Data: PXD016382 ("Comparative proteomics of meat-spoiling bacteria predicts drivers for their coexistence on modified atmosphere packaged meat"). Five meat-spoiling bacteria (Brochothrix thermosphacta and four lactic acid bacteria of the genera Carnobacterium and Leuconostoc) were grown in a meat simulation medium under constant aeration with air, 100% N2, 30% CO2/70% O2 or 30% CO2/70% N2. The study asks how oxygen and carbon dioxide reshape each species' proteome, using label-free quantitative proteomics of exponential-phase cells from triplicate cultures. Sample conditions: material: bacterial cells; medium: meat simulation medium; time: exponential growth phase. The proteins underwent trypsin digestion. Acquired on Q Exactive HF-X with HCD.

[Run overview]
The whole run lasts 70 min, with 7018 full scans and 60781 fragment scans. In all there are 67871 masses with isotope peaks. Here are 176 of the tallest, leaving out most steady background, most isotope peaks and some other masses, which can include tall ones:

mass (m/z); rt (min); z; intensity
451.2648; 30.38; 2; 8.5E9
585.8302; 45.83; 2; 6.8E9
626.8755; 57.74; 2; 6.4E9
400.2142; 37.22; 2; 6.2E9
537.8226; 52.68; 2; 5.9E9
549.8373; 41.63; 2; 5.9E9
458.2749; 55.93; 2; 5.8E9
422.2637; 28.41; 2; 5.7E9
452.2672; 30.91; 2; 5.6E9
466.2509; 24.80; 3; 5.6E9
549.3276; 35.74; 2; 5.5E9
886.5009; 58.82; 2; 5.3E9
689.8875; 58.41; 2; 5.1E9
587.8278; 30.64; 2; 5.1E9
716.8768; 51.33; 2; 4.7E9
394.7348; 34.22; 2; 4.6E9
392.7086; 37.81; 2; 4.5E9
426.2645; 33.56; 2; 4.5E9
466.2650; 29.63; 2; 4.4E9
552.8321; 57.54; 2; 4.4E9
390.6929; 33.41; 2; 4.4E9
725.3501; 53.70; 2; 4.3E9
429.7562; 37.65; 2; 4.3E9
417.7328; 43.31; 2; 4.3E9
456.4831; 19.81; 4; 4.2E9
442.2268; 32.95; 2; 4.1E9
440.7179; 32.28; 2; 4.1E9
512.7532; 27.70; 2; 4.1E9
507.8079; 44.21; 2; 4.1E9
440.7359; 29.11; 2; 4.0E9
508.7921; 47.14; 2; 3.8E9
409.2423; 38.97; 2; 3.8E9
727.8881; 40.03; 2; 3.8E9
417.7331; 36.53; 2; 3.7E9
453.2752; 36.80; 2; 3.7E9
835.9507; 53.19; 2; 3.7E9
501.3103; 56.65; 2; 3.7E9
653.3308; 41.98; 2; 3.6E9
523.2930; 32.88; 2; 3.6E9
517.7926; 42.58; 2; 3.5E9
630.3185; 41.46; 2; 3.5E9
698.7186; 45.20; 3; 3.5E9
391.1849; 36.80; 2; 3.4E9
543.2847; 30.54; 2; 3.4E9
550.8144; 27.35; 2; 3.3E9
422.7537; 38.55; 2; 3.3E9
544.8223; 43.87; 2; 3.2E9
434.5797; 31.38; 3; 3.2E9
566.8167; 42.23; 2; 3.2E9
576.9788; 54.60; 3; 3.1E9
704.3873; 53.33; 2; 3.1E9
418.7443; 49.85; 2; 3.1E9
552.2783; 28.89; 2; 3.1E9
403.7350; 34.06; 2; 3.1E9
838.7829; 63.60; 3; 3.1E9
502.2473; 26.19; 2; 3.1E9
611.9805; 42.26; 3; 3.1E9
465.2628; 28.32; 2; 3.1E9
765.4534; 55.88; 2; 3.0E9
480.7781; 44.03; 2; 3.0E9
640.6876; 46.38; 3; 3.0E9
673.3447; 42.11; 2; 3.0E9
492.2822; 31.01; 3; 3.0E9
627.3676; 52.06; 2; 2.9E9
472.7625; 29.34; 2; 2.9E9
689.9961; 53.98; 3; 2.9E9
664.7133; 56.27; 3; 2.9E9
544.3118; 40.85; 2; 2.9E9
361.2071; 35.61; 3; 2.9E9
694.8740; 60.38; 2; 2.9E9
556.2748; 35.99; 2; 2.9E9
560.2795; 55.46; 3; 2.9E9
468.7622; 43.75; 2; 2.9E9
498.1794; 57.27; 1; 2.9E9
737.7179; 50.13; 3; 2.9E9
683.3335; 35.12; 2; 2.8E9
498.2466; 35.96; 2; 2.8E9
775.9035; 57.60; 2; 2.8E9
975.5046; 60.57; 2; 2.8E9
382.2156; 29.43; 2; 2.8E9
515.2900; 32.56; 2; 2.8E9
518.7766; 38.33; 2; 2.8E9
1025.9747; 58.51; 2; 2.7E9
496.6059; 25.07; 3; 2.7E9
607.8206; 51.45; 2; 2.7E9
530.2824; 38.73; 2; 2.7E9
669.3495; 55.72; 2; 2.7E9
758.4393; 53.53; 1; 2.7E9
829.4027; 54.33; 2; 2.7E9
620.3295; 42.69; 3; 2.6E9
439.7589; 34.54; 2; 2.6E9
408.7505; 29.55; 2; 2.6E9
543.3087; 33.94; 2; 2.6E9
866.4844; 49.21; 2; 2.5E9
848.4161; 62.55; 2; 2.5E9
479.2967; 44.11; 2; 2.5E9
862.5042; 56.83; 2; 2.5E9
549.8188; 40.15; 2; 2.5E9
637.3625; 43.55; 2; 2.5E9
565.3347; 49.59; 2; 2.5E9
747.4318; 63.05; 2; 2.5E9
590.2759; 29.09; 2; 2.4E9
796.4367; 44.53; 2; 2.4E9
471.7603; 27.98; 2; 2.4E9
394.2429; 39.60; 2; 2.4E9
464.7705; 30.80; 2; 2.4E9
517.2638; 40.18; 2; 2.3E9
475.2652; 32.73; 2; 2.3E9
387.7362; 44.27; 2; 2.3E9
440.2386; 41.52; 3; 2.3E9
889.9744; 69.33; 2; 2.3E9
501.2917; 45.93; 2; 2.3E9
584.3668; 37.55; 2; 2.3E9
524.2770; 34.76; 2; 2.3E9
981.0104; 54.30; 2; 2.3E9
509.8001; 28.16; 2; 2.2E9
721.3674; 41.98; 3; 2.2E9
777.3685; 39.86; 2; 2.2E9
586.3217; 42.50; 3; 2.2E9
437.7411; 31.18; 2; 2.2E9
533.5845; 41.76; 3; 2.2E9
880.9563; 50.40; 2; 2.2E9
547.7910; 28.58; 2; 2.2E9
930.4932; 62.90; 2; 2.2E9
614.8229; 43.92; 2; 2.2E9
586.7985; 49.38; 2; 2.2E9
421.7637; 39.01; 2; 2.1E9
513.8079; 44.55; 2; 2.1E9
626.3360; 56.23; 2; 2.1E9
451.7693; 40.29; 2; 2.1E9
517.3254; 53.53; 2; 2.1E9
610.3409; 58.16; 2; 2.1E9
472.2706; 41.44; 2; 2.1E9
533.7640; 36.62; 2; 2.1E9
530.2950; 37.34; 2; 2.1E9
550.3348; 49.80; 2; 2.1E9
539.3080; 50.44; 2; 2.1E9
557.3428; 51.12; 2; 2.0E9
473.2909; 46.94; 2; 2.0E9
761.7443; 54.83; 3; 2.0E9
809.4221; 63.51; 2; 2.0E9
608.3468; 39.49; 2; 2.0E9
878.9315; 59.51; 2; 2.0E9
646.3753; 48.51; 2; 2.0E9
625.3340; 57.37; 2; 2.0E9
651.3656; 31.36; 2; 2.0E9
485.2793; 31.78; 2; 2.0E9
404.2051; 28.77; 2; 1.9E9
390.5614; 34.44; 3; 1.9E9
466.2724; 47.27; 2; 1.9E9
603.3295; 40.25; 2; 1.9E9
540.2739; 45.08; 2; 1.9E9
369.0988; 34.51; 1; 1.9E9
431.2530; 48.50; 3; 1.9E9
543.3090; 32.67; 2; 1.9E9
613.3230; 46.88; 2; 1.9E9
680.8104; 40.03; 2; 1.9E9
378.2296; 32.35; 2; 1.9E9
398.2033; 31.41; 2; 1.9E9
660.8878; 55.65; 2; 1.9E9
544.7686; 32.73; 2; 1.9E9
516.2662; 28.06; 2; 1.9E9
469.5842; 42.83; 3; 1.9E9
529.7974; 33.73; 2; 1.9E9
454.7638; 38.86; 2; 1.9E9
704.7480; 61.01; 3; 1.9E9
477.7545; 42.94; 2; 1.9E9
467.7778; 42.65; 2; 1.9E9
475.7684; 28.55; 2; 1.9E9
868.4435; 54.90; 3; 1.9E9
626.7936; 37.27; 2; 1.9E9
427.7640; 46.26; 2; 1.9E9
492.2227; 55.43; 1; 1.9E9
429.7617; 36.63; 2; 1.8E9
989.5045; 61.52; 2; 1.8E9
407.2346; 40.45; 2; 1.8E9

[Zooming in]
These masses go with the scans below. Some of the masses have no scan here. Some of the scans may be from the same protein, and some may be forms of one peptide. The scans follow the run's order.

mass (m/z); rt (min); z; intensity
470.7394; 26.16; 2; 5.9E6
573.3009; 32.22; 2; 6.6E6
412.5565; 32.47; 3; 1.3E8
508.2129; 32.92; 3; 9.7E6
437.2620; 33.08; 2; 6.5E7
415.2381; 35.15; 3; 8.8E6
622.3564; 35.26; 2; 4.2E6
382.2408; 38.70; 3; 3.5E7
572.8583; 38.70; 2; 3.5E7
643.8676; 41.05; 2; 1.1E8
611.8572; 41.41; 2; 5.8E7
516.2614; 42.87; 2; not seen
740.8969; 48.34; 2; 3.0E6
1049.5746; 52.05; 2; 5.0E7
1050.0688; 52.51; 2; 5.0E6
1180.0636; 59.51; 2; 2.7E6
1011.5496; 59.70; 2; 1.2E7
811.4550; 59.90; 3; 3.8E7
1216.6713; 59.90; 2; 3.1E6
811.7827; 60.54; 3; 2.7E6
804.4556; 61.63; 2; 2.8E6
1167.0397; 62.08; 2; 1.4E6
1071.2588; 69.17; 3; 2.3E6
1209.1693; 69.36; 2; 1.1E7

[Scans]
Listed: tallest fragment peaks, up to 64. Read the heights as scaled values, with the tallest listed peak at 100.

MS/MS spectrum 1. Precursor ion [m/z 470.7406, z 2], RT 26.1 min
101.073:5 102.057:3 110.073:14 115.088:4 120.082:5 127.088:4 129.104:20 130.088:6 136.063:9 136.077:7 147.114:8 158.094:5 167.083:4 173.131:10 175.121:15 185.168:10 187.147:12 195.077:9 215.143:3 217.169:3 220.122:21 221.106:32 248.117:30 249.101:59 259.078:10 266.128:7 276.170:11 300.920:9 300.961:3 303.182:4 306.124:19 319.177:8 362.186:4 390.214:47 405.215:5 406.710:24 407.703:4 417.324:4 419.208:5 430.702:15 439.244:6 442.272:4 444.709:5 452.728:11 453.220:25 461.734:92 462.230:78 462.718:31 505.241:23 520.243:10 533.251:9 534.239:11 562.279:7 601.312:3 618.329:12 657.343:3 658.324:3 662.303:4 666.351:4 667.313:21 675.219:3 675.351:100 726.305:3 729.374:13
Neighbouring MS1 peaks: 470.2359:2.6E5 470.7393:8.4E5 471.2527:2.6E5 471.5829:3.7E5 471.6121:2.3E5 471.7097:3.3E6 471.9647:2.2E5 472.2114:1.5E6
Assignments: nothing assigned
Match: unidentified

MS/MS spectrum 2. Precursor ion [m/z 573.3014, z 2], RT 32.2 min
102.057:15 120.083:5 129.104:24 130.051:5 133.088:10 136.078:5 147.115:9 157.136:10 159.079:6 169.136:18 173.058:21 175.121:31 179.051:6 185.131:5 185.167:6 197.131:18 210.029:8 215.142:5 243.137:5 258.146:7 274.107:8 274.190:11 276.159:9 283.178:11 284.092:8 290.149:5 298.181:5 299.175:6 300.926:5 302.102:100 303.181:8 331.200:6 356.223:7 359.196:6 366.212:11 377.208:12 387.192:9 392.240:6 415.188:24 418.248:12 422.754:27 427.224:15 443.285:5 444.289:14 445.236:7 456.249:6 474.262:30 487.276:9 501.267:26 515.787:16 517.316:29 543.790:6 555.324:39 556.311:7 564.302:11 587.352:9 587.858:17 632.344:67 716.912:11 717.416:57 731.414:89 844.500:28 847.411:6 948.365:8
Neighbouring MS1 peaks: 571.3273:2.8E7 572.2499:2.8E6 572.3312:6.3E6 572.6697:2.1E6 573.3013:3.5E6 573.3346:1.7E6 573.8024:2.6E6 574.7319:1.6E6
Assignments: 175.121 [y1]; 290.149 [y2]; 418.248 [y3]; 517.316 [y4]; 632.344 [y5]; 731.414 [y6]; 366.212 [y6^2]; 844.500 [y7]; 422.754 [y7^2]; 487.276 [y8^2]; 515.787 [y9^2]; 173.058 [b2]; 302.102 [b3]; 415.188 [b4]; 284.092 [b3-H2O]; 274.107 [a3]; 387.192 [a4]; 215.142 [int. EI-CO]; 243.137 [int. EI]; 102.057 [imm E]
Match: DGEIVDVKDR (prob. 99%)
Protein: DEAD-box ATP-dependent RNA helicase CshB (cshB, A0AB35FYJ9)

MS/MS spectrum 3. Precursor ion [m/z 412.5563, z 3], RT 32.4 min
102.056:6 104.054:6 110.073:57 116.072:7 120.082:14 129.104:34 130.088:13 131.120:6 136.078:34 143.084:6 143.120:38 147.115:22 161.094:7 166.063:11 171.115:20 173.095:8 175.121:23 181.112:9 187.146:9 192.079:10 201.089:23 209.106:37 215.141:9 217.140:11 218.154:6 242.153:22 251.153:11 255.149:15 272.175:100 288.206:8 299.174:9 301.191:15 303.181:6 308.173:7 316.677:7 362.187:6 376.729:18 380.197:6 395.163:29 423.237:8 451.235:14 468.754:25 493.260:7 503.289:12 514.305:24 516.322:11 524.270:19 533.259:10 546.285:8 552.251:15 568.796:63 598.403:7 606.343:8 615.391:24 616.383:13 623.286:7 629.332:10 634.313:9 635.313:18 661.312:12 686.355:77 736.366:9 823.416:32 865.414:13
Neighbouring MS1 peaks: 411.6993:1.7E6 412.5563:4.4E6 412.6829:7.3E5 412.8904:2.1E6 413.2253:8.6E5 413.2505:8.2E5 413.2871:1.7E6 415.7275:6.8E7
Assignments: 175.121 [y1]; 272.175 [y2]; 514.305 [y4]; 629.332 [y5]; 686.355 [y6]; 823.416 [y7]; 468.754 [y8^2]; 568.796 [y10^2]; 171.115 [b2]; 255.149 [y2-NH3]; 524.270 [y9-H2O^2]; 143.120 [a2]; 173.095 [int. AE-CO]; 201.089 [int. AE]; 251.153 [int. IH]; 308.173 [int. IHG]; 362.187 [int. EIH-H2O]; 380.197 [int. EIH]; 451.235 [int. AEIH]; 102.056 [imm E]; 110.073 [imm H]
Match: VAEIHGDIEPR (prob. 99%)
Protein: DEAD-box ATP-dependent RNA helicase CshB (cshB, A0AB35FYJ9)

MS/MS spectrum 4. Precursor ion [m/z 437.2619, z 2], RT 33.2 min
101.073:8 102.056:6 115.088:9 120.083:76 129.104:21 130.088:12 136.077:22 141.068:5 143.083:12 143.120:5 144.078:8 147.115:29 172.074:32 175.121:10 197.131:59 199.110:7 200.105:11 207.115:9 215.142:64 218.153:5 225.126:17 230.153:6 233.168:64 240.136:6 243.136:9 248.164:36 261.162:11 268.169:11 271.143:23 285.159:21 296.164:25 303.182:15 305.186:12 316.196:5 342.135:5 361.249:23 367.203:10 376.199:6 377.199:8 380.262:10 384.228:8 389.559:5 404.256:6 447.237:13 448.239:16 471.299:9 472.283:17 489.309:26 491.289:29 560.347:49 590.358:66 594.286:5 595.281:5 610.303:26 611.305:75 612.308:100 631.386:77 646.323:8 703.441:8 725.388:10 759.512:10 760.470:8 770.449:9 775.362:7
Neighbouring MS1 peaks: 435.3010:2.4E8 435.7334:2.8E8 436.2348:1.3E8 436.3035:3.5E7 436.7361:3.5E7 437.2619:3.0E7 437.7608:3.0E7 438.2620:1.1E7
Assignments: 147.115 [y1]; 248.164 [y2]; 361.249 [y3]; 489.309 [y4]; 560.347 [y5]; 631.386 [y6]; 316.196 [y6^2]; 243.136 [b2]; 129.104 [y1-H2O]; 130.088 [y1-NH3]; 230.153 [y2-H2O]; 471.299 [y4-H2O]; 472.283 [y4-NH3]; 225.126 [b2-H2O]; 296.164 [b3-H2O]; 367.203 [b4-H2O]; 102.056 [a1]; 215.142 [a2]; 271.143 [int. AAQ]; 101.073 [imm Q]
Match: ELAAQITK (prob. 99%)
Protein: DEAD-box ATP-dependent RNA helicase CshB (cshB, A0AB35FYJ9)
Further peaks fit a co-eluting peptide: NGIVSVSAK (2+, m/z 437.76): 172.074 [b2]; 218.153 [y2]; 285.159 [b3]; 305.186 [y3]; 384.228 [b4]; 404.256 [y4]; 491.289 [y5]; 590.358 [y6]; 703.441 [y7]; 760.470 [y8]

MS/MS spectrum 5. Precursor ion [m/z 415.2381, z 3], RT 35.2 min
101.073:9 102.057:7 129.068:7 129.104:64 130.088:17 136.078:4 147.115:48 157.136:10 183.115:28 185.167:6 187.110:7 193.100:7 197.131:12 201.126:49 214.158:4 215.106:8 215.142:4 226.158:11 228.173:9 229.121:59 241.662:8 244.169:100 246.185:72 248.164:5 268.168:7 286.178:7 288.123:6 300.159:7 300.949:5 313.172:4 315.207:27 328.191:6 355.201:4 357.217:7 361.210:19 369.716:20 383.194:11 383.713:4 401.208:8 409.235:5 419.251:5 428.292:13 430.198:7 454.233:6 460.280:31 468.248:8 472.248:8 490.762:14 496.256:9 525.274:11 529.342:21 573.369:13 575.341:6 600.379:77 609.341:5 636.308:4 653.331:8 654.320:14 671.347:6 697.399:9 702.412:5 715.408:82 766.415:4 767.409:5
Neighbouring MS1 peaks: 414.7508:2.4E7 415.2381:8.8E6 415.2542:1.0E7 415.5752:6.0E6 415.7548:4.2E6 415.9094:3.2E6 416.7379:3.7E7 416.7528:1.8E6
Assignments: 147.115 [y1]; 246.185 [y2]; 361.210 [y3]; 460.280 [y4]; 573.369 [y5]; 702.412 [y6]; 671.347 [b6]; 129.104 [y1-H2O]; 130.088 [y1-NH3]; 228.173 [y2-H2O]; 468.248 [b4-NH3]; 525.274 [b5-NH3]; 653.331 [b6-H2O]; 654.320 [b6-NH3]; 766.415 [b7-H2O]; 767.409 [b7-NH3]; 383.713 [b7-H2O^2]; 490.762 [b9-H2O^2]; 101.073 [a1]; 214.158 [a2]; 409.235 [parent-H2O^3]; 328.191 [int. IVD]; 357.217 [int. IKD]; 430.198 [int. KDGE]; 102.057 [imm E]
Match: QIKDGEIVDVK (prob. 99%)
Protein: DEAD-box ATP-dependent RNA helicase CshB (cshB, A0AB35FYJ9)
Further peaks fit a co-eluting peptide: LDATLAPK (2+, m/z 414.75): 229.121 [b2]; 244.169 [y2]; 300.159 [b3]; 315.207 [y3]; 401.208 [b4]; 428.292 [y4]; 529.342 [y5]; 600.379 [y6]; 715.408 [y7]

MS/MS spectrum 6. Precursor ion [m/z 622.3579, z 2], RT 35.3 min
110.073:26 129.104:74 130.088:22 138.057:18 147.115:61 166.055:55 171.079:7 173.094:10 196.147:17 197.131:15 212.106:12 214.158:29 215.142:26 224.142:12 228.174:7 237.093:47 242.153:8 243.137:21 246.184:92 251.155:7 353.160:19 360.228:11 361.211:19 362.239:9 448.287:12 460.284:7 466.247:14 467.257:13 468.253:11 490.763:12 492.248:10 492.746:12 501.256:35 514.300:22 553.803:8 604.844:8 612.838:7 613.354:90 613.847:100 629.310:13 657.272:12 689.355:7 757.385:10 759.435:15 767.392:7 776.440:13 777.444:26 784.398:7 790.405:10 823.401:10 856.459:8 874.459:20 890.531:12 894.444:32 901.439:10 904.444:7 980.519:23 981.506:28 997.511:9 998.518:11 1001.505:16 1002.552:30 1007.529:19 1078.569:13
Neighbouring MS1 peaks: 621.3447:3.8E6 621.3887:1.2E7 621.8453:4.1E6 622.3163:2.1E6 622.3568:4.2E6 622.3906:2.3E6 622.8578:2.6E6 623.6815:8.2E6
The same neutral mass as scan 5, at another charge and at about the same time. The peaks in common include scan 5's y1, y2, y3 and y4.
Assignments: 147.115 [y1]; 246.184 [y2]; 361.211 [y3]; 460.284 [y4]; 759.435 [y7]; 874.459 [y8]; 1002.552 [y9]; 242.153 [b2]; 998.518 [b9]; 129.104 [y1-H2O]; 130.088 [y1-NH3]; 228.174 [y2-H2O]; 856.459 [y8-H2O]; 224.142 [b2-H2O]; 467.257 [b4-H2O]; 468.253 [b4-NH3]; 767.392 [b7-NH3]; 980.519 [b9-H2O]; 981.506 [b9-NH3]; 490.763 [b9-H2O^2]; 214.158 [a2]; 613.354 [parent-H2O^2]; 613.847 [parent-NH3^2]
Match: QIKDGEIVDVK (prob. 99%)
Protein: DEAD-box ATP-dependent RNA helicase CshB (cshB, A0AB35FYJ9)
Further peaks fit a co-eluting peptide: EIPNTGEDQLK (2+, m/z 622.32): 243.137 [b2]; 689.355 [y6]; 790.405 [y7]; 904.444 [y8]; 1001.505 [y9]

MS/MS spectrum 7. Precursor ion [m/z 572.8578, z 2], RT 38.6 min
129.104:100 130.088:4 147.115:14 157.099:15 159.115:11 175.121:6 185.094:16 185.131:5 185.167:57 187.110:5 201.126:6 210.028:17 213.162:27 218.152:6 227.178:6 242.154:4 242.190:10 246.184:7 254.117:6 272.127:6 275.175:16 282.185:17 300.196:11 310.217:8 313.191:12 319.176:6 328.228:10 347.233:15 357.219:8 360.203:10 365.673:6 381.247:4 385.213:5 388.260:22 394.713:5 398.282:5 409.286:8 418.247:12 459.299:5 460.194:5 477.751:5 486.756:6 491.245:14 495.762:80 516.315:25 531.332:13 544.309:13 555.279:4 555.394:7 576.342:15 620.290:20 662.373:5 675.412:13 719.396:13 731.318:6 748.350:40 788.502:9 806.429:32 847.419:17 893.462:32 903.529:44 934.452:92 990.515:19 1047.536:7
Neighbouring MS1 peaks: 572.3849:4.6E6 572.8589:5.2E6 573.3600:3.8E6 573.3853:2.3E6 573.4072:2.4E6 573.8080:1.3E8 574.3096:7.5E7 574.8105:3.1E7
Assignments: 147.115 [y1]; 388.260 [y4]; 576.342 [y6]; 675.412 [y7]; 788.502 [y8]; 903.529 [y9]; 516.315 [y10^2]; 242.190 [b2]; 357.219 [b3]; 129.104 [y1-H2O]; 130.088 [y1-NH3]
Match: IKDLVSTGALK (prob. 98%)
Protein: DEAD-box ATP-dependent RNA helicase CshB (cshB, A0AB35FYJ9)
Further peaks fit a co-eluting peptide: GVPSSGMIVSGR (2+, m/z 573.81): 157.099 [b2]; 175.121 [y1]; 319.176 [y3]; 418.247 [y4]; 531.332 [y5]; 662.373 [y6]; 719.396 [y7]; 806.429 [y8]; 893.462 [y9]; 990.515 [y10]

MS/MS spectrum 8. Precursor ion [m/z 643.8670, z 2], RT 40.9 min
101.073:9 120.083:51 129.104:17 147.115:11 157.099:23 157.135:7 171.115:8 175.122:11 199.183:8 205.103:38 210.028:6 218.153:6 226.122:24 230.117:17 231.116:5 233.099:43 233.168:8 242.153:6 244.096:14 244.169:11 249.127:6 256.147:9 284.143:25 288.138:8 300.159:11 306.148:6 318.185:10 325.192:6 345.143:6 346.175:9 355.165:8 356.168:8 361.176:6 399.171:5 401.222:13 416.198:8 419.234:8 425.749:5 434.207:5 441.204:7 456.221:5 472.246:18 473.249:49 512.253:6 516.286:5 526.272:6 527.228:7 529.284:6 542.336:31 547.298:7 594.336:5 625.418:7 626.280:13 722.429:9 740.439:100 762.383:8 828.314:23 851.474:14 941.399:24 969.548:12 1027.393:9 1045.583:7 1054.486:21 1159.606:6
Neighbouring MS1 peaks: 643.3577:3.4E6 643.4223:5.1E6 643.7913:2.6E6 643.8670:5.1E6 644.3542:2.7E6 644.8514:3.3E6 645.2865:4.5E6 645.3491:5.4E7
Assignments: 147.115 [y1]; 218.153 [y2]; 542.336 [y5]; 740.439 [y7]; 969.548 [y9]; 171.115 [b2]; 318.185 [b3]; 419.234 [b4]; 547.298 [b5]; 129.104 [y1-H2O]; 722.429 [y7-H2O]; 851.474 [y8-NH3]; 425.749 [y8-H2O^2]; 401.222 [b4-H2O]; 529.284 [b5-H2O]; 288.138 [int. GFT-H2O]; 306.148 [int. GFT]; 325.192 [int. PVQ]; 434.207 [int. GFTQ]; 594.336 [int. PTPVQA]; 101.073 [imm Q]; 120.083 [imm F]
Match: IGFTQPTPVQAK (prob. 99%)
Protein: DEAD-box ATP-dependent RNA helicase CshB (cshB, A0AB35FYJ9)

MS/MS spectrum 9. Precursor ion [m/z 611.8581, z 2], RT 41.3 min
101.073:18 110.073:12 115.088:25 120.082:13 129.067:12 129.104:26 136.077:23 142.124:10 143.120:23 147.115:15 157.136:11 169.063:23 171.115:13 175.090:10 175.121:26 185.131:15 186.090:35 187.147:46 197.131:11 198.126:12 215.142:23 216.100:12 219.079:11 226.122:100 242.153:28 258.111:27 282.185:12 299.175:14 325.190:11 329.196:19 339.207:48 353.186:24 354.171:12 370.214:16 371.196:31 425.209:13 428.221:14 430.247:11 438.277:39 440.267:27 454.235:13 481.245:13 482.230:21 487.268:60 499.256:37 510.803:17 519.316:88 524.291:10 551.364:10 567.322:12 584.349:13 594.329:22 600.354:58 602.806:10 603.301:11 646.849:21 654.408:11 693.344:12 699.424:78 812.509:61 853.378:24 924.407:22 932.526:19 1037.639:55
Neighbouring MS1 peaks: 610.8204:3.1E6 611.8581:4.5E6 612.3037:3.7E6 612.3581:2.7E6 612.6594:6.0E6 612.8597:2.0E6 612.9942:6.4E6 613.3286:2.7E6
Assignments: 175.121 [y1]; 329.196 [y3]; 430.247 [y4]; 487.268 [y5]; 600.354 [y6]; 699.424 [y7]; 812.509 [y8]; 519.316 [y10^2]; 186.090 [b2]; 524.291 [b5]; 510.803 [y10-NH3^2]; 169.063 [b2-NH3]; 339.207 [int. PQI]; 438.277 [int. PQIV]; 551.364 [int. PQIVI]; 101.073 [imm Q]
Match: GQPQIVIGTPGR (prob. 99%)
Protein: DEAD-box ATP-dependent RNA helicase CshB (cshB, A0AB35FYJ9)

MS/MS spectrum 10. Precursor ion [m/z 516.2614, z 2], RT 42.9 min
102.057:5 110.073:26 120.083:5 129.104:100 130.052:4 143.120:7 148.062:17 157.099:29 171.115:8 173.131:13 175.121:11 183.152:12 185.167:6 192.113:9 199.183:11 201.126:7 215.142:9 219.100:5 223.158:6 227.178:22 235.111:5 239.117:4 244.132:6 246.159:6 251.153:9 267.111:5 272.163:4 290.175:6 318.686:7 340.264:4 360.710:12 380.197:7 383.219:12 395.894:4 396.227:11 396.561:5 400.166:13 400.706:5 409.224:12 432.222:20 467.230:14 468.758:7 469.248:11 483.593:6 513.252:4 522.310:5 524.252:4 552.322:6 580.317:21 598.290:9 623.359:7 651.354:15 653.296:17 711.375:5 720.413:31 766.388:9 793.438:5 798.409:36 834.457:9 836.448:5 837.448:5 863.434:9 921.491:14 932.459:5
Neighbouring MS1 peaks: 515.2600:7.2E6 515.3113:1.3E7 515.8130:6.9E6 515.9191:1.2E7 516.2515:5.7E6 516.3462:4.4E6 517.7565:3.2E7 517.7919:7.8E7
Assignments: nothing assigned
Match: no reliable match

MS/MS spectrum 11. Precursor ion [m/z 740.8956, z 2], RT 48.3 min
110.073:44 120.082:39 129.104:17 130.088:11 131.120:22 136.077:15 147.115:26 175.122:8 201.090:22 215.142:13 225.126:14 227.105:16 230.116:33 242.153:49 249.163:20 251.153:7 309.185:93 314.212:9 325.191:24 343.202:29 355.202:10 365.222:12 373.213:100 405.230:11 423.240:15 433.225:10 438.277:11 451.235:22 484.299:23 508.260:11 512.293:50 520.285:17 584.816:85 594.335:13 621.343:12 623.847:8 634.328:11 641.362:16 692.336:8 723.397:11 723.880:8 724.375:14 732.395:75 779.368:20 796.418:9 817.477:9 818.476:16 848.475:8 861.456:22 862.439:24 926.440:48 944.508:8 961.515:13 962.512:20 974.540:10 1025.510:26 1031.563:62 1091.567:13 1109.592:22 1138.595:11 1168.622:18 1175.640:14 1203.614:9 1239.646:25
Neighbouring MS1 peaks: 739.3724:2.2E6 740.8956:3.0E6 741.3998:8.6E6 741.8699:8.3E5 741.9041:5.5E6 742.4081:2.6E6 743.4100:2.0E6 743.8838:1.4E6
Assignments: 147.115 [y1]; 373.213 [y3]; 692.336 [y6]; 779.368 [y7]; 926.440 [y8]; 1025.510 [y9]; 1138.595 [y10]; 1239.646 [y11]; 242.153 [b2]; 343.202 [b3]; 129.104 [y1-H2O]; 130.088 [y1-NH3]; 355.202 [y3-H2O]; 862.439 [y8-CH4SO]; 961.515 [y9-CH4SO]; 1175.640 [y11-CH4SO]; 225.126 [b2-NH3]; 325.191 [b3-H2O]; 438.277 [b4-H2O]; 1091.567 [b10-NH3]; 314.212 [int. TLV]; 120.082 [imm F]
Match: LQTLVFSATM(+15.99)PEK (prob. 90%)
Protein: DEAD-box ATP-dependent RNA helicase CshB (cshB, A0AB35FYJ9)
Further peaks fit a co-eluting peptide: EALHGINLNFPEK (2+, m/z 741.40): 201.090 [b2]; 451.235 [b4]; 508.260 [b5]; 520.285 [y4]; 621.343 [b6]; 634.328 [y5]; 848.475 [b8]; 861.456 [y7]; 962.512 [b9]; 974.540 [y8]; 1031.563 [y9]; 1109.592 [b10]; 1168.622 [y10]

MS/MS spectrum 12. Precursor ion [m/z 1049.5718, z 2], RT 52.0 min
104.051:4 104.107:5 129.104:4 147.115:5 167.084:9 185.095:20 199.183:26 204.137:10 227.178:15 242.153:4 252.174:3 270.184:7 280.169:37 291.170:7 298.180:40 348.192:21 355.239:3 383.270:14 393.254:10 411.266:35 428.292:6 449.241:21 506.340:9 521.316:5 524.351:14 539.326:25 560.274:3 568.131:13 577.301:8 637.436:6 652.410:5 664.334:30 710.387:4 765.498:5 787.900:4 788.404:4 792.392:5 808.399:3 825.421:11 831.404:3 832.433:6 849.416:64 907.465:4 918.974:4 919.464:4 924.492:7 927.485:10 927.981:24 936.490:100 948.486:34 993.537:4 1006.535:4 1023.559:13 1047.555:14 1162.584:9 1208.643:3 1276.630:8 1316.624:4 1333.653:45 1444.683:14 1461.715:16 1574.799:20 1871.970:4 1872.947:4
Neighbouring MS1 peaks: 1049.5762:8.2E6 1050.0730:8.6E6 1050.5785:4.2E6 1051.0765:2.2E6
Assignments: 147.115 [y1]; 204.137 [y2]; 291.170 [y3]; 348.192 [y4]; 449.241 [y5]; 577.301 [y6]; 664.334 [y7]; 792.392 [y8]; 849.416 [y9]; 948.486 [y10]; 1047.555 [y11]; 1162.584 [y12]; 1276.630 [y13]; 1333.653 [y14]; 1461.715 [y15]; 1574.799 [y16]; 787.900 [y16^2]; 1871.970 [y19]; 936.490 [y19^2]; 227.178 [b2]; 411.266 [b4]; 524.351 [b5]; 637.436 [b6]; 765.498 [b7]; 129.104 [y1-H2O]; 560.274 [y6-NH3]; 831.404 [y9-H2O]; 1316.624 [y14-NH3]; 1444.683 [y15-NH3]; 927.485 [y19-H2O^2]; 927.981 [y19-NH3^2]; 393.254 [b4-H2O]; 506.340 [b5-H2O]; 199.183 [a2]; 383.270 [a4]; 167.084 [int. PS-H2O]; 185.095 [int. PS]; 242.153 [int. LQ]; 280.169 [int. IPS-H2O]; 298.180 [int. IPS]; 355.239 [int. ILQ]; 539.326 [int. PSILQ]; 788.404 [y16^2 isotope]
Match: LIPSILQGNDVVGQSQTGSGK (prob. 99%)
Protein: DEAD-box ATP-dependent RNA helicase CshB (cshB, A0AB35FYJ9)

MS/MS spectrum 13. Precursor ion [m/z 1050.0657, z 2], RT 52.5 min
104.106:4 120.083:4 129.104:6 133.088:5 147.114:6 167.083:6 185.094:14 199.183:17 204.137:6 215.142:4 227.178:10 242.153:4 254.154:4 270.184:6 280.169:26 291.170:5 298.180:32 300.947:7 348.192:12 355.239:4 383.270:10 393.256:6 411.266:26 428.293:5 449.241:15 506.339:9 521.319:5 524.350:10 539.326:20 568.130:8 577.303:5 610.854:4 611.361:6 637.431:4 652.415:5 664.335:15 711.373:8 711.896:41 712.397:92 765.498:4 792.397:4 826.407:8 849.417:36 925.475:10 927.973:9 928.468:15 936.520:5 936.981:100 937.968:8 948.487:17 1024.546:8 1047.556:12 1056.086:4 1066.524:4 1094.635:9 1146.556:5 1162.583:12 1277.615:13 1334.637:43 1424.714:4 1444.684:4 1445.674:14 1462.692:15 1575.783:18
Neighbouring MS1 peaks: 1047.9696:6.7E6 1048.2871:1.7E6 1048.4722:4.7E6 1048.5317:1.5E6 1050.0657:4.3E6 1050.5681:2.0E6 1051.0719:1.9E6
Compared with scan 12, this peptide measures about 0.99 Da heavier. The peaks in common include scan 12's y5, y6, y7, y8, y9, y10, y11 and y12. Shifted by that mass, divided by the ion's charge: that scan's y13 to 1277.615, y14 to 1334.637, y15 to 1462.692, y16 to 1575.783, y19^2 to 936.981.
Assignments: 147.114 [y1]; 204.137 [y2]; 291.170 [y3]; 348.192 [y4]; 449.241 [y5]; 577.303 [y6]; 664.335 [y7]; 792.397 [y8]; 849.417 [y9]; 948.487 [y10]; 1047.556 [y11]; 1162.583 [y12]; 1277.615 [y13]; 1334.637 [y14]; 1462.692 [y15]; 1575.783 [y16]; 936.981 [y19^2]; 227.178 [b2]; 411.266 [b4]; 524.350 [b5]; 637.431 [b6]; 765.498 [b7]; 129.104 [y1-H2O]; 1444.684 [y15-H2O]; 1445.674 [y15-NH3]; 927.973 [y19-H2O^2]; 928.468 [y19-NH3^2]; 393.256 [b4-H2O]; 506.339 [b5-H2O]; 199.183 [a2]; 383.270 [a4]; 167.083 [int. PS-H2O]; 185.094 [int. PS]; 242.153 [int. LQ]; 280.169 [int. IPS-H2O]; 298.180 [int. IPS]; 355.239 [int. ILQ]; 539.326 [int. PSILQ]
Match: LIPSILQGN(+0.98)DVVGQSQTGSGK (prob. 99%)
Protein: DEAD-box ATP-dependent RNA helicase CshB (cshB, A0AB35FYJ9)

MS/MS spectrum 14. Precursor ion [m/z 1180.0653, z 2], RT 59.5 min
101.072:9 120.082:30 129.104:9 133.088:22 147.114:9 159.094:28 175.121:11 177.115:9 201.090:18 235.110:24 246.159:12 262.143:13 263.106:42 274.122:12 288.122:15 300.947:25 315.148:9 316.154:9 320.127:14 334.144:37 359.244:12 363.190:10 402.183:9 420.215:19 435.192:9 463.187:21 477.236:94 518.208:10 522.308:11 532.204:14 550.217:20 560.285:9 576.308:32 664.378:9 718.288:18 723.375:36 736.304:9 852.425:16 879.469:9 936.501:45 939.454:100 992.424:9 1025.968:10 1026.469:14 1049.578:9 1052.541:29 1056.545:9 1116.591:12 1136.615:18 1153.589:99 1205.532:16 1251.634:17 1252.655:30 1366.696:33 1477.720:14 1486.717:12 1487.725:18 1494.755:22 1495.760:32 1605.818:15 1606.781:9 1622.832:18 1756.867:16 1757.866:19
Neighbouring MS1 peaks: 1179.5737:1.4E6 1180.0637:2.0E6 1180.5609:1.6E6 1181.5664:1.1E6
Assignments: 147.114 [y1]; 262.143 [y2]; 363.190 [y3]; 420.215 [y4]; 477.236 [y5]; 576.308 [y6]; 723.375 [y7]; 852.425 [y8]; 939.454 [y9]; 1052.541 [y10]; 1153.589 [y11]; 1252.655 [y12]; 1366.696 [y13]; 1494.755 [y14]; 1622.832 [y15]; 263.106 [b2]; 334.144 [b3]; 463.187 [b4]; 550.217 [b5]; 736.304 [b6]; 992.424 [b8]; 1205.532 [b10]; 129.104 [y1-H2O]; 1477.720 [y14-NH3]; 532.204 [b5-H2O]; 718.288 [b6-H2O]; 235.110 [a2]; 435.192 [a4]; 201.090 [int. AE]; 274.122 [int. SW]; 288.122 [int. AES]; 315.148 [int. WQ]; 402.183 [int. SWQ]; 101.072 [imm Q]; 120.082 [imm F]; 159.094 [imm W]; 1495.760 [y14 isotope]
Match: DFAESWQQNVTISEFVGGTDK isolated at M+1 (prob. 99%)
Protein: DEAD-box ATP-dependent RNA helicase CshB (cshB, A0AB35FYJ9)

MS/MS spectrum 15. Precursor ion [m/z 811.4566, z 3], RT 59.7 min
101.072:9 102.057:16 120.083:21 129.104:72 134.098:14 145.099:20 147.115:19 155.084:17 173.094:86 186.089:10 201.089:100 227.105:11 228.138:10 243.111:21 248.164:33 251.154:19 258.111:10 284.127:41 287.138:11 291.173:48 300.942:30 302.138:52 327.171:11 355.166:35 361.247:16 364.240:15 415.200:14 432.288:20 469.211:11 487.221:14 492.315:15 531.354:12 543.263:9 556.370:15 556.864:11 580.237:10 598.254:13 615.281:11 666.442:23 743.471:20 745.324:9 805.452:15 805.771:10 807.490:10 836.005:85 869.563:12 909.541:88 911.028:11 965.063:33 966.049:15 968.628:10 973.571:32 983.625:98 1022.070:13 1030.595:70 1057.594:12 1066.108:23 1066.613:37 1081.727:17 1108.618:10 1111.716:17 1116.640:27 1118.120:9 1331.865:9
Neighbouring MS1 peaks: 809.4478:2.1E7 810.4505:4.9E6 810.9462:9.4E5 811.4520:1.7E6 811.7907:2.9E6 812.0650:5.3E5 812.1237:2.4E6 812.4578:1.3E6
Assignments: 147.115 [y1]; 248.164 [y2]; 361.247 [y3]; 432.288 [y4]; 531.354 [y5]; 983.625 [y9]; 492.315 [y9^2]; 1111.716 [y10]; 556.370 [y10^2]; 743.471 [y13^2]; 807.490 [y14^2]; 836.005 [y15^2]; 909.541 [y16^2]; 973.571 [y17^2]; 1030.595 [y18^2]; 1066.108 [y19^2]; 1116.640 [y20^2]; 201.089 [b2]; 302.138 [b3]; 487.221 [b5]; 615.281 [b6]; 129.104 [y1-H2O]; 965.063 [y17-NH3^2]; 1057.594 [y19-NH3^2]; 284.127 [b3-H2O]; 355.166 [b4-H2O]; 469.211 [b5-H2O]; 598.254 [b6-NH3]; 745.324 [b7-NH3]; 173.094 [a2]; 805.452 [parent-H2O^3]; 805.771 [parent-NH3^3]; 186.089 [int. AN]; 227.105 [int. PE]; 228.138 [int. NL]; 243.111 [int. NQ]; 287.138 [int. TAN]; 415.200 [int. TANQ]; 101.072 [imm Q]; 102.057 [imm E]; 120.083 [imm F]; 1066.613 [y19^2 isotope]
Match: AETANQFGQFNLKPEIIVALTK (prob. 99%)
Protein: DEAD-box ATP-dependent RNA helicase CshB (cshB, A0AB35FYJ9)

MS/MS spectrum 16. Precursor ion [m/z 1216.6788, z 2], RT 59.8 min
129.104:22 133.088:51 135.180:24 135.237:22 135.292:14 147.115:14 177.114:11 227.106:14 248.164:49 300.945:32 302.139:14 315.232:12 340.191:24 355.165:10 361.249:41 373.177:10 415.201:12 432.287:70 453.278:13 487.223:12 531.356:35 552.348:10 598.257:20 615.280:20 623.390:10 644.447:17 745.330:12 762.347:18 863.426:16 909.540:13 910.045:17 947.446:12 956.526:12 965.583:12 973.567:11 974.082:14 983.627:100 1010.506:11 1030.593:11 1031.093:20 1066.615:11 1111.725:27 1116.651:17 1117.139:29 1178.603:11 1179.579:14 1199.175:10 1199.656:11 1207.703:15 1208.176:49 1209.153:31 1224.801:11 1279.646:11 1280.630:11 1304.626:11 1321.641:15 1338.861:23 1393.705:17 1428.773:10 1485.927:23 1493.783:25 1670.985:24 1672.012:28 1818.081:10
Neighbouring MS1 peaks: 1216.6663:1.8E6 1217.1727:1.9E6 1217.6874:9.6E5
The same neutral mass as scan 15, in a different charge state and at about the same time. Recurring here: that scan's y4, y5, y9, y10, y16^2, y17^2, y18^2 and y20^2.
Assignments: 147.115 [y1]; 248.164 [y2]; 361.249 [y3]; 432.287 [y4]; 531.356 [y5]; 644.447 [y6]; 983.627 [y9]; 1111.725 [y10]; 1224.801 [y11]; 1338.861 [y12]; 1485.927 [y13]; 1670.985 [y15]; 1818.081 [y16]; 909.540 [y16^2]; 973.567 [y17^2]; 1030.593 [y18^2]; 1116.651 [y20^2]; 302.139 [b3]; 373.177 [b4]; 487.223 [b5]; 615.280 [b6]; 762.347 [b7]; 947.446 [b9]; 1321.641 [b12]; 129.104 [y1-H2O]; 355.165 [b4-H2O]; 598.257 [b6-NH3]; 745.330 [b7-NH3]; 1304.626 [b12-NH3]; 1208.176 [parent-NH3^2]; 227.106 [int. PE]; 340.191 [int. PEI]; 415.201 [int. TANQ]; 453.278 [int. PEII]; 552.348 [int. PEIIV]; 910.045 [y16^2 isotope]; 1031.093 [y18^2 isotope]
Match: AETANQFGQFNLKPEIIVALTK (prob. 99%)
Protein: DEAD-box ATP-dependent RNA helicase CshB (cshB, A0AB35FYJ9)

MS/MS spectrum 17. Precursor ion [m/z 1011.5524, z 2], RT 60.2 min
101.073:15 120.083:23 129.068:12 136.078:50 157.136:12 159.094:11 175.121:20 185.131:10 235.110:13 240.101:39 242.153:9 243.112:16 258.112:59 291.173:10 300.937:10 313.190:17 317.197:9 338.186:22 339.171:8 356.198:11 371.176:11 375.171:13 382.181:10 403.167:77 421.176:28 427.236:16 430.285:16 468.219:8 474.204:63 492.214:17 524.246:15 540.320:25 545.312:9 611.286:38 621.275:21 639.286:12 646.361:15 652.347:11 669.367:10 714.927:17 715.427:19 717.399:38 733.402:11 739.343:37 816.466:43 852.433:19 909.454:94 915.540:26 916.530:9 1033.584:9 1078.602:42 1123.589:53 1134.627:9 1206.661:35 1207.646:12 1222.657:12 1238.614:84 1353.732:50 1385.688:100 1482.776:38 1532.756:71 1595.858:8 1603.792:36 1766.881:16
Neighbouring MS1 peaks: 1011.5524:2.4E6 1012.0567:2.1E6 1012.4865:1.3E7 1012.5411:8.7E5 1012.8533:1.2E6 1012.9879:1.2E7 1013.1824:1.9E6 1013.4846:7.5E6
Assignments: 175.121 [y1]; 317.197 [y3]; 430.285 [y4]; 545.312 [y5]; 646.361 [y6]; 717.399 [y7]; 816.466 [y8]; 915.540 [y9]; 1078.602 [y10]; 1206.661 [y11]; 1353.732 [y12]; 1482.776 [y13]; 1595.858 [y14]; 185.131 [b2]; 313.190 [b3]; 427.236 [b4]; 540.320 [b5]; 669.367 [b6]; 157.136 [a2]; 356.198 [int. IQN]; 101.073 [imm Q]; 120.083 [imm F]; 136.078 [imm Y]
Match: AIQNLEFQYVVATDLAAR (prob. 99%)
Protein: DEAD-box ATP-dependent RNA helicase CshB (cshB, A0AB35FYJ9)
Further peaks fit a co-eluting peptide: EQYAFFDLTGLQSGEYR (2+, m/z 1012.48): 258.112 [b2]; 338.186 [y2]; 421.176 [b3]; 492.214 [b4]; 611.286 [y5]; 639.286 [b5]; 739.343 [y6]; 852.433 [y7]; 909.454 [y8]; 1123.589 [y10]; 1238.614 [y11]; 1385.688 [y12]; 1532.756 [y13]; 1603.792 [y14]

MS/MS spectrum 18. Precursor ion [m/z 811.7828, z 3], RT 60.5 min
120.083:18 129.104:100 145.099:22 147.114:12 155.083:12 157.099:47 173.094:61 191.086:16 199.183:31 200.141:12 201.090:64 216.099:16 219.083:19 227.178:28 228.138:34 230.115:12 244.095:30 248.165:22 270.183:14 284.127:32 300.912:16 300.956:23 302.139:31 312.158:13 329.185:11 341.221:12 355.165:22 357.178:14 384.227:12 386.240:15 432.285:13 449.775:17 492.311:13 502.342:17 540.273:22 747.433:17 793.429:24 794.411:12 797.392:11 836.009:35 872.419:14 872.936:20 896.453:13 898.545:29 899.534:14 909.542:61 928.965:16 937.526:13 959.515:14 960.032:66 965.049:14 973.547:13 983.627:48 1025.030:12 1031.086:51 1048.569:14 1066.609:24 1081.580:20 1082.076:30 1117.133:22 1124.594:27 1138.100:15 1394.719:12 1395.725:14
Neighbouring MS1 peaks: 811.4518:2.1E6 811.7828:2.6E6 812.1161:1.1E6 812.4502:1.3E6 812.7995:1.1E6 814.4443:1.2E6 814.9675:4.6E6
Against scan 15, the neutral mass is about 0.98 Da heavier. The peaks in common include scan 15's b3, y1, y2, y4, y9, y9^2, y15^2 and y16^2. Shifted by that mass, divided by the ion's charge: scan 15's y18^2 to 1031.086, y19^2 to 1066.609, y20^2 to 1117.133.
Assignments: 147.114 [y1]; 248.165 [y2]; 432.285 [y4]; 983.627 [y9]; 492.311 [y9^2]; 836.009 [y15^2]; 909.542 [y16^2]; 1031.086 [y18^2]; 1066.609 [y19^2]; 1117.133 [y20^2]; 201.090 [b2]; 302.139 [b3]; 129.104 [y1-H2O]; 965.049 [y17-NH3^2]; 284.127 [b3-H2O]; 355.165 [b4-H2O]; 173.094 [a2]; 120.083 [imm F]
Match: AETAN(+0.98)QFGQFNLKPEIIVALTK (prob. 80%) / AETANQ(+0.98)FGQFNLKPEIIVALTK (prob. 10%)
Protein: DEAD-box ATP-dependent RNA helicase CshB (cshB, A0AB35FYJ9)

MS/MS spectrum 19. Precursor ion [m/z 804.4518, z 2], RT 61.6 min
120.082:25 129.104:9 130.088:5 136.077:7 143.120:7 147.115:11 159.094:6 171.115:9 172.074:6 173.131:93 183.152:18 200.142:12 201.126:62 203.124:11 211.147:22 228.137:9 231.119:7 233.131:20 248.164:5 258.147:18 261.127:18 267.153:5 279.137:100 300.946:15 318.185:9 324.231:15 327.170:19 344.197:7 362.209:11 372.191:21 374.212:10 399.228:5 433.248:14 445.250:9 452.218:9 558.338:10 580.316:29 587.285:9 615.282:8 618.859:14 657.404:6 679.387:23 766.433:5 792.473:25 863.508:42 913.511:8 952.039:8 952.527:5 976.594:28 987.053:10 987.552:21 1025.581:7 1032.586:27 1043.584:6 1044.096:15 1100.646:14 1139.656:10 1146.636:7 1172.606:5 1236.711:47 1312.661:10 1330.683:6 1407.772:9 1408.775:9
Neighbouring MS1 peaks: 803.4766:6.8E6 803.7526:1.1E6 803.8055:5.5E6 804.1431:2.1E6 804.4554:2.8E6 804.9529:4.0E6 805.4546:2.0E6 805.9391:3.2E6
Assignments: 147.115 [y1]; 248.164 [y2]; 362.209 [y3]; 433.248 [y4]; 580.316 [y5]; 679.387 [y6]; 792.473 [y7]; 863.508 [y8]; 976.594 [y9]; 1139.656 [y10]; 1236.711 [y11]; 618.859 [y11^2]; 1407.772 [y13]; 201.126 [b2]; 258.147 [b3]; 372.191 [b4]; 129.104 [y1-H2O]; 130.088 [y1-NH3]; 344.197 [y3-H2O]; 452.218 [b5-NH3]; 615.282 [b6-NH3]; 173.131 [a2]; 143.120 [int. IG-CO]; 171.115 [int. IG]; 172.074 [int. GN]; 233.131 [int. PY-CO]; 261.127 [int. PY]; 318.185 [int. VFA]; 374.212 [int. PYL]; 445.250 [int. PYLA]; 558.338 [int. PYLAL]; 657.404 [int. PYLALV]; 120.082 [imm F]; 136.077 [imm Y]; 1408.775 [y13 isotope]
Match: SIGNPYLALVFANTK (prob. 99%)
Protein: DEAD-box ATP-dependent RNA helicase CshB (cshB, A0AB35FYJ9)

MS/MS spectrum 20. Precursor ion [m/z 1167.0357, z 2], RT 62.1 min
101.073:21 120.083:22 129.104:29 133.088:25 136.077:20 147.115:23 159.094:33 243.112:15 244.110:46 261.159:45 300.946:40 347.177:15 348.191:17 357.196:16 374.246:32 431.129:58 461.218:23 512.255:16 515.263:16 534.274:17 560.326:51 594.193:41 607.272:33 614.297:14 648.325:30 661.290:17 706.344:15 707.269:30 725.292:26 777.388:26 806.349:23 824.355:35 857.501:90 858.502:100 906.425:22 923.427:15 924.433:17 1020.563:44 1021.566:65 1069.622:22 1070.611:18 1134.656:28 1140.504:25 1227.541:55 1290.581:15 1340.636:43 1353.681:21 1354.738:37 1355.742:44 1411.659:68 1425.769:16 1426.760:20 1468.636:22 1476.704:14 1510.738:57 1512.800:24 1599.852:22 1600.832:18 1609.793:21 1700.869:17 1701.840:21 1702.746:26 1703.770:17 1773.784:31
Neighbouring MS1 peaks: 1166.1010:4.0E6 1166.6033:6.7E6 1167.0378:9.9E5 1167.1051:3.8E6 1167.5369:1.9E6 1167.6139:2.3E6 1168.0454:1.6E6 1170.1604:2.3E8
Assignments: nothing assigned
Match: no confident match

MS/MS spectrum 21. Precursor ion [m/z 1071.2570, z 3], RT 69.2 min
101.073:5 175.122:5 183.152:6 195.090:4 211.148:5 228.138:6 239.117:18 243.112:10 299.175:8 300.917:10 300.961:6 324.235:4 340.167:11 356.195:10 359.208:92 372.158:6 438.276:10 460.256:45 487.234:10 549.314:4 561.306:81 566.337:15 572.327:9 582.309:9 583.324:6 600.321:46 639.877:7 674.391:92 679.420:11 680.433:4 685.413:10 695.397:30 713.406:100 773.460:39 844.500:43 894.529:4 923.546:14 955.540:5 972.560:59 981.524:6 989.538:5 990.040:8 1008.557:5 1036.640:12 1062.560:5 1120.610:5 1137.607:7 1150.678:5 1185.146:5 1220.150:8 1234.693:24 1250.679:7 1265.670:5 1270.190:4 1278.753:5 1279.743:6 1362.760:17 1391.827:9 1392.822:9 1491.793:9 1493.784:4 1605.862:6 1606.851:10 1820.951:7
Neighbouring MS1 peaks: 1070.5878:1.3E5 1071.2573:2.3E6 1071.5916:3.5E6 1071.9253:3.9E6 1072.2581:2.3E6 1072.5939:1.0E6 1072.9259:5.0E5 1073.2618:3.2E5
Assignments: 175.122 [y1]; 359.208 [y3]; 460.256 [y4]; 561.306 [y5]; 674.391 [y6]; 773.460 [y7]; 844.500 [y8]; 972.560 [y9]; 1234.693 [y11]; 1362.760 [y12]; 1491.793 [y13]; 1820.951 [y16]; 239.117 [b2]; 340.167 [b3]; 487.234 [b4]; 600.321 [b5]; 713.406 [b6]; 923.546 [b8]; 1036.640 [b9]; 1150.678 [b10]; 639.877 [b11^2]; 1391.827 [b12]; 989.538 [b17^2]; 1120.610 [b19^2]; 1220.150 [b21^2]; 955.540 [y9-NH3]; 582.309 [b5-H2O]; 695.397 [b6-H2O]; 1062.560 [b18-NH3^2]; 572.327 [a5]; 685.413 [a6]; 183.152 [int. IP-CO]; 211.148 [int. IP]; 228.138 [int. LN]; 243.112 [int. NQ]; 299.175 [int. VQA]; 324.235 [int. LIP]; 356.195 [int. LNQ]; 372.158 [int. QNE]; 438.276 [int. PILN]; 566.337 [int. PILNQ]; 679.420 [int. PILNQL]; 101.073 [imm Q]; 990.040 [b17^2 isotope]; 1392.822 [b12 isotope]
Match: THTFLIPILNQLSQNEQYVQAVITTPSR (prob. 99%)
Protein: DEAD-box ATP-dependent RNA helicase CshB (cshB, A0AB35FYJ9)

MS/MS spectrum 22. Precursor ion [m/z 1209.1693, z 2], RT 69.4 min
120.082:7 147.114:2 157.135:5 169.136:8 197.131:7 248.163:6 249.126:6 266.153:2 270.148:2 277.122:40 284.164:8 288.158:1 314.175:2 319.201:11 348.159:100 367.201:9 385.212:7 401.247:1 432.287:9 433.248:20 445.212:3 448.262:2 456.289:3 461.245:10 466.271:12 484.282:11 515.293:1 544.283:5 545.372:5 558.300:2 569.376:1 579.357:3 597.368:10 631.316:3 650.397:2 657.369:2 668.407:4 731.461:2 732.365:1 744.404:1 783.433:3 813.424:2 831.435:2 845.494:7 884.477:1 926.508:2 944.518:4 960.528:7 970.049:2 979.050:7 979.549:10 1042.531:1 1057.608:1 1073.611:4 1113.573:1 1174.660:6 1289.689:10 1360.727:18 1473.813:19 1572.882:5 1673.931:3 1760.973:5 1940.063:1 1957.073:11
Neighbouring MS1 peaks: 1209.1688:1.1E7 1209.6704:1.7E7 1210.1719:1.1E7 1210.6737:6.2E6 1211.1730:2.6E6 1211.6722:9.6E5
Assignments: 147.114 [y1]; 248.163 [y2]; 319.201 [y3]; 432.287 [y4]; 545.372 [y5]; 845.494 [y7]; 960.528 [y8]; 1073.611 [y9]; 1174.660 [y10]; 1289.689 [y11]; 1360.727 [y12]; 1473.813 [y13]; 1572.882 [y14]; 1673.931 [y15]; 1760.973 [y16]; 1957.073 [y18]; 979.050 [y18^2]; 277.122 [b2]; 348.159 [b3]; 461.245 [b4]; 558.300 [b5]; 657.369 [b6]; 744.404 [b7]; 944.518 [b9]; 1057.608 [b10]; 1940.063 [y18-NH3]; 970.049 [y18-H2O^2]; 926.508 [b9-H2O]; 249.126 [a2]; 433.248 [a4]; 169.136 [int. PV-CO]; 197.131 [int. PV]; 266.153 [int. PVS-H2O]; 270.148 [int. VST-H2O]; 284.164 [int. PVS]; 288.158 [int. VST]; 314.175 [int. EAI]; 385.212 [int. PVST]; 401.247 [int. STVI]; 484.282 [int. PVSTV]; 597.368 [int. PVSTVI]; 120.082 [imm F]; 979.549 [y18^2 isotope]
Match: FEAIPVSTVIADTIDNWLLATK (prob. 99%)
Protein: DEAD-box ATP-dependent RNA helicase CshB (cshB, A0AB35FYJ9)

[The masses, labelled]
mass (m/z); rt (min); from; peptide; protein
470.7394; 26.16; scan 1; unknown; -
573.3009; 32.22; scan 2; DGEIVDVKDR; cshB
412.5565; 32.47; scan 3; VAEIHGDIEPR; cshB
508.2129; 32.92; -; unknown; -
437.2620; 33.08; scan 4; ELAAQITK; cshB
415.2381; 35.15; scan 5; QIKDGEIVDVK; cshB
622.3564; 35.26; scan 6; QIKDGEIVDVK; cshB
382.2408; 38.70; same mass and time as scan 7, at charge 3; IKDLVSTGALK; cshB
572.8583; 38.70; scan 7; IKDLVSTGALK; cshB
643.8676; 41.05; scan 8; IGFTQPTPVQAK; cshB
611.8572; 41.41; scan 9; GQPQIVIGTPGR; cshB
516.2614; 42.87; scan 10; unknown; -
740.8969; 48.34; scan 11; LQTLVFSATM(+15.99)PEK; cshB
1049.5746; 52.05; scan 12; LIPSILQGNDVVGQSQTGSGK; cshB
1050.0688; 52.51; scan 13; LIPSILQGN(+0.98)DVVGQSQTGSGK; cshB
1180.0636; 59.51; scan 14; DFAESWQQNVTISEFVGGTDK isolated at M+1; cshB
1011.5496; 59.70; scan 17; AIQNLEFQYVVATDLAAR; cshB
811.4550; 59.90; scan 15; AETANQFGQFNLKPEIIVALTK; cshB
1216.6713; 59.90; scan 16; AETANQFGQFNLKPEIIVALTK; cshB
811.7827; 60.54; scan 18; AETAN(+0.98)QFGQFNLKPEIIVALTK (site uncertain); cshB
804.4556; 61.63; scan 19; SIGNPYLALVFANTK; cshB
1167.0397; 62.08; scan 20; unknown; -
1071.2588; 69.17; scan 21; THTFLIPILNQLSQNEQYVQAVITTPSR; cshB
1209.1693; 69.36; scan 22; FEAIPVSTVIADTIDNWLLATK; cshB

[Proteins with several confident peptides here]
- Scans 2, 3, 4, 5, 6, 7, 8, 9, 11, 12, 13, 14, 15, 16, 17, 18, 19, 21 and 22: 15 peptides of DEAD-box ATP-dependent RNA helicase CshB (cshB, A0AB35FYJ9). These scans cover residues 2-92, 96-116, 126-148, 183-195, 209-230, 243-257, 274-284, 292-309 and 373-385 of its 454 residues.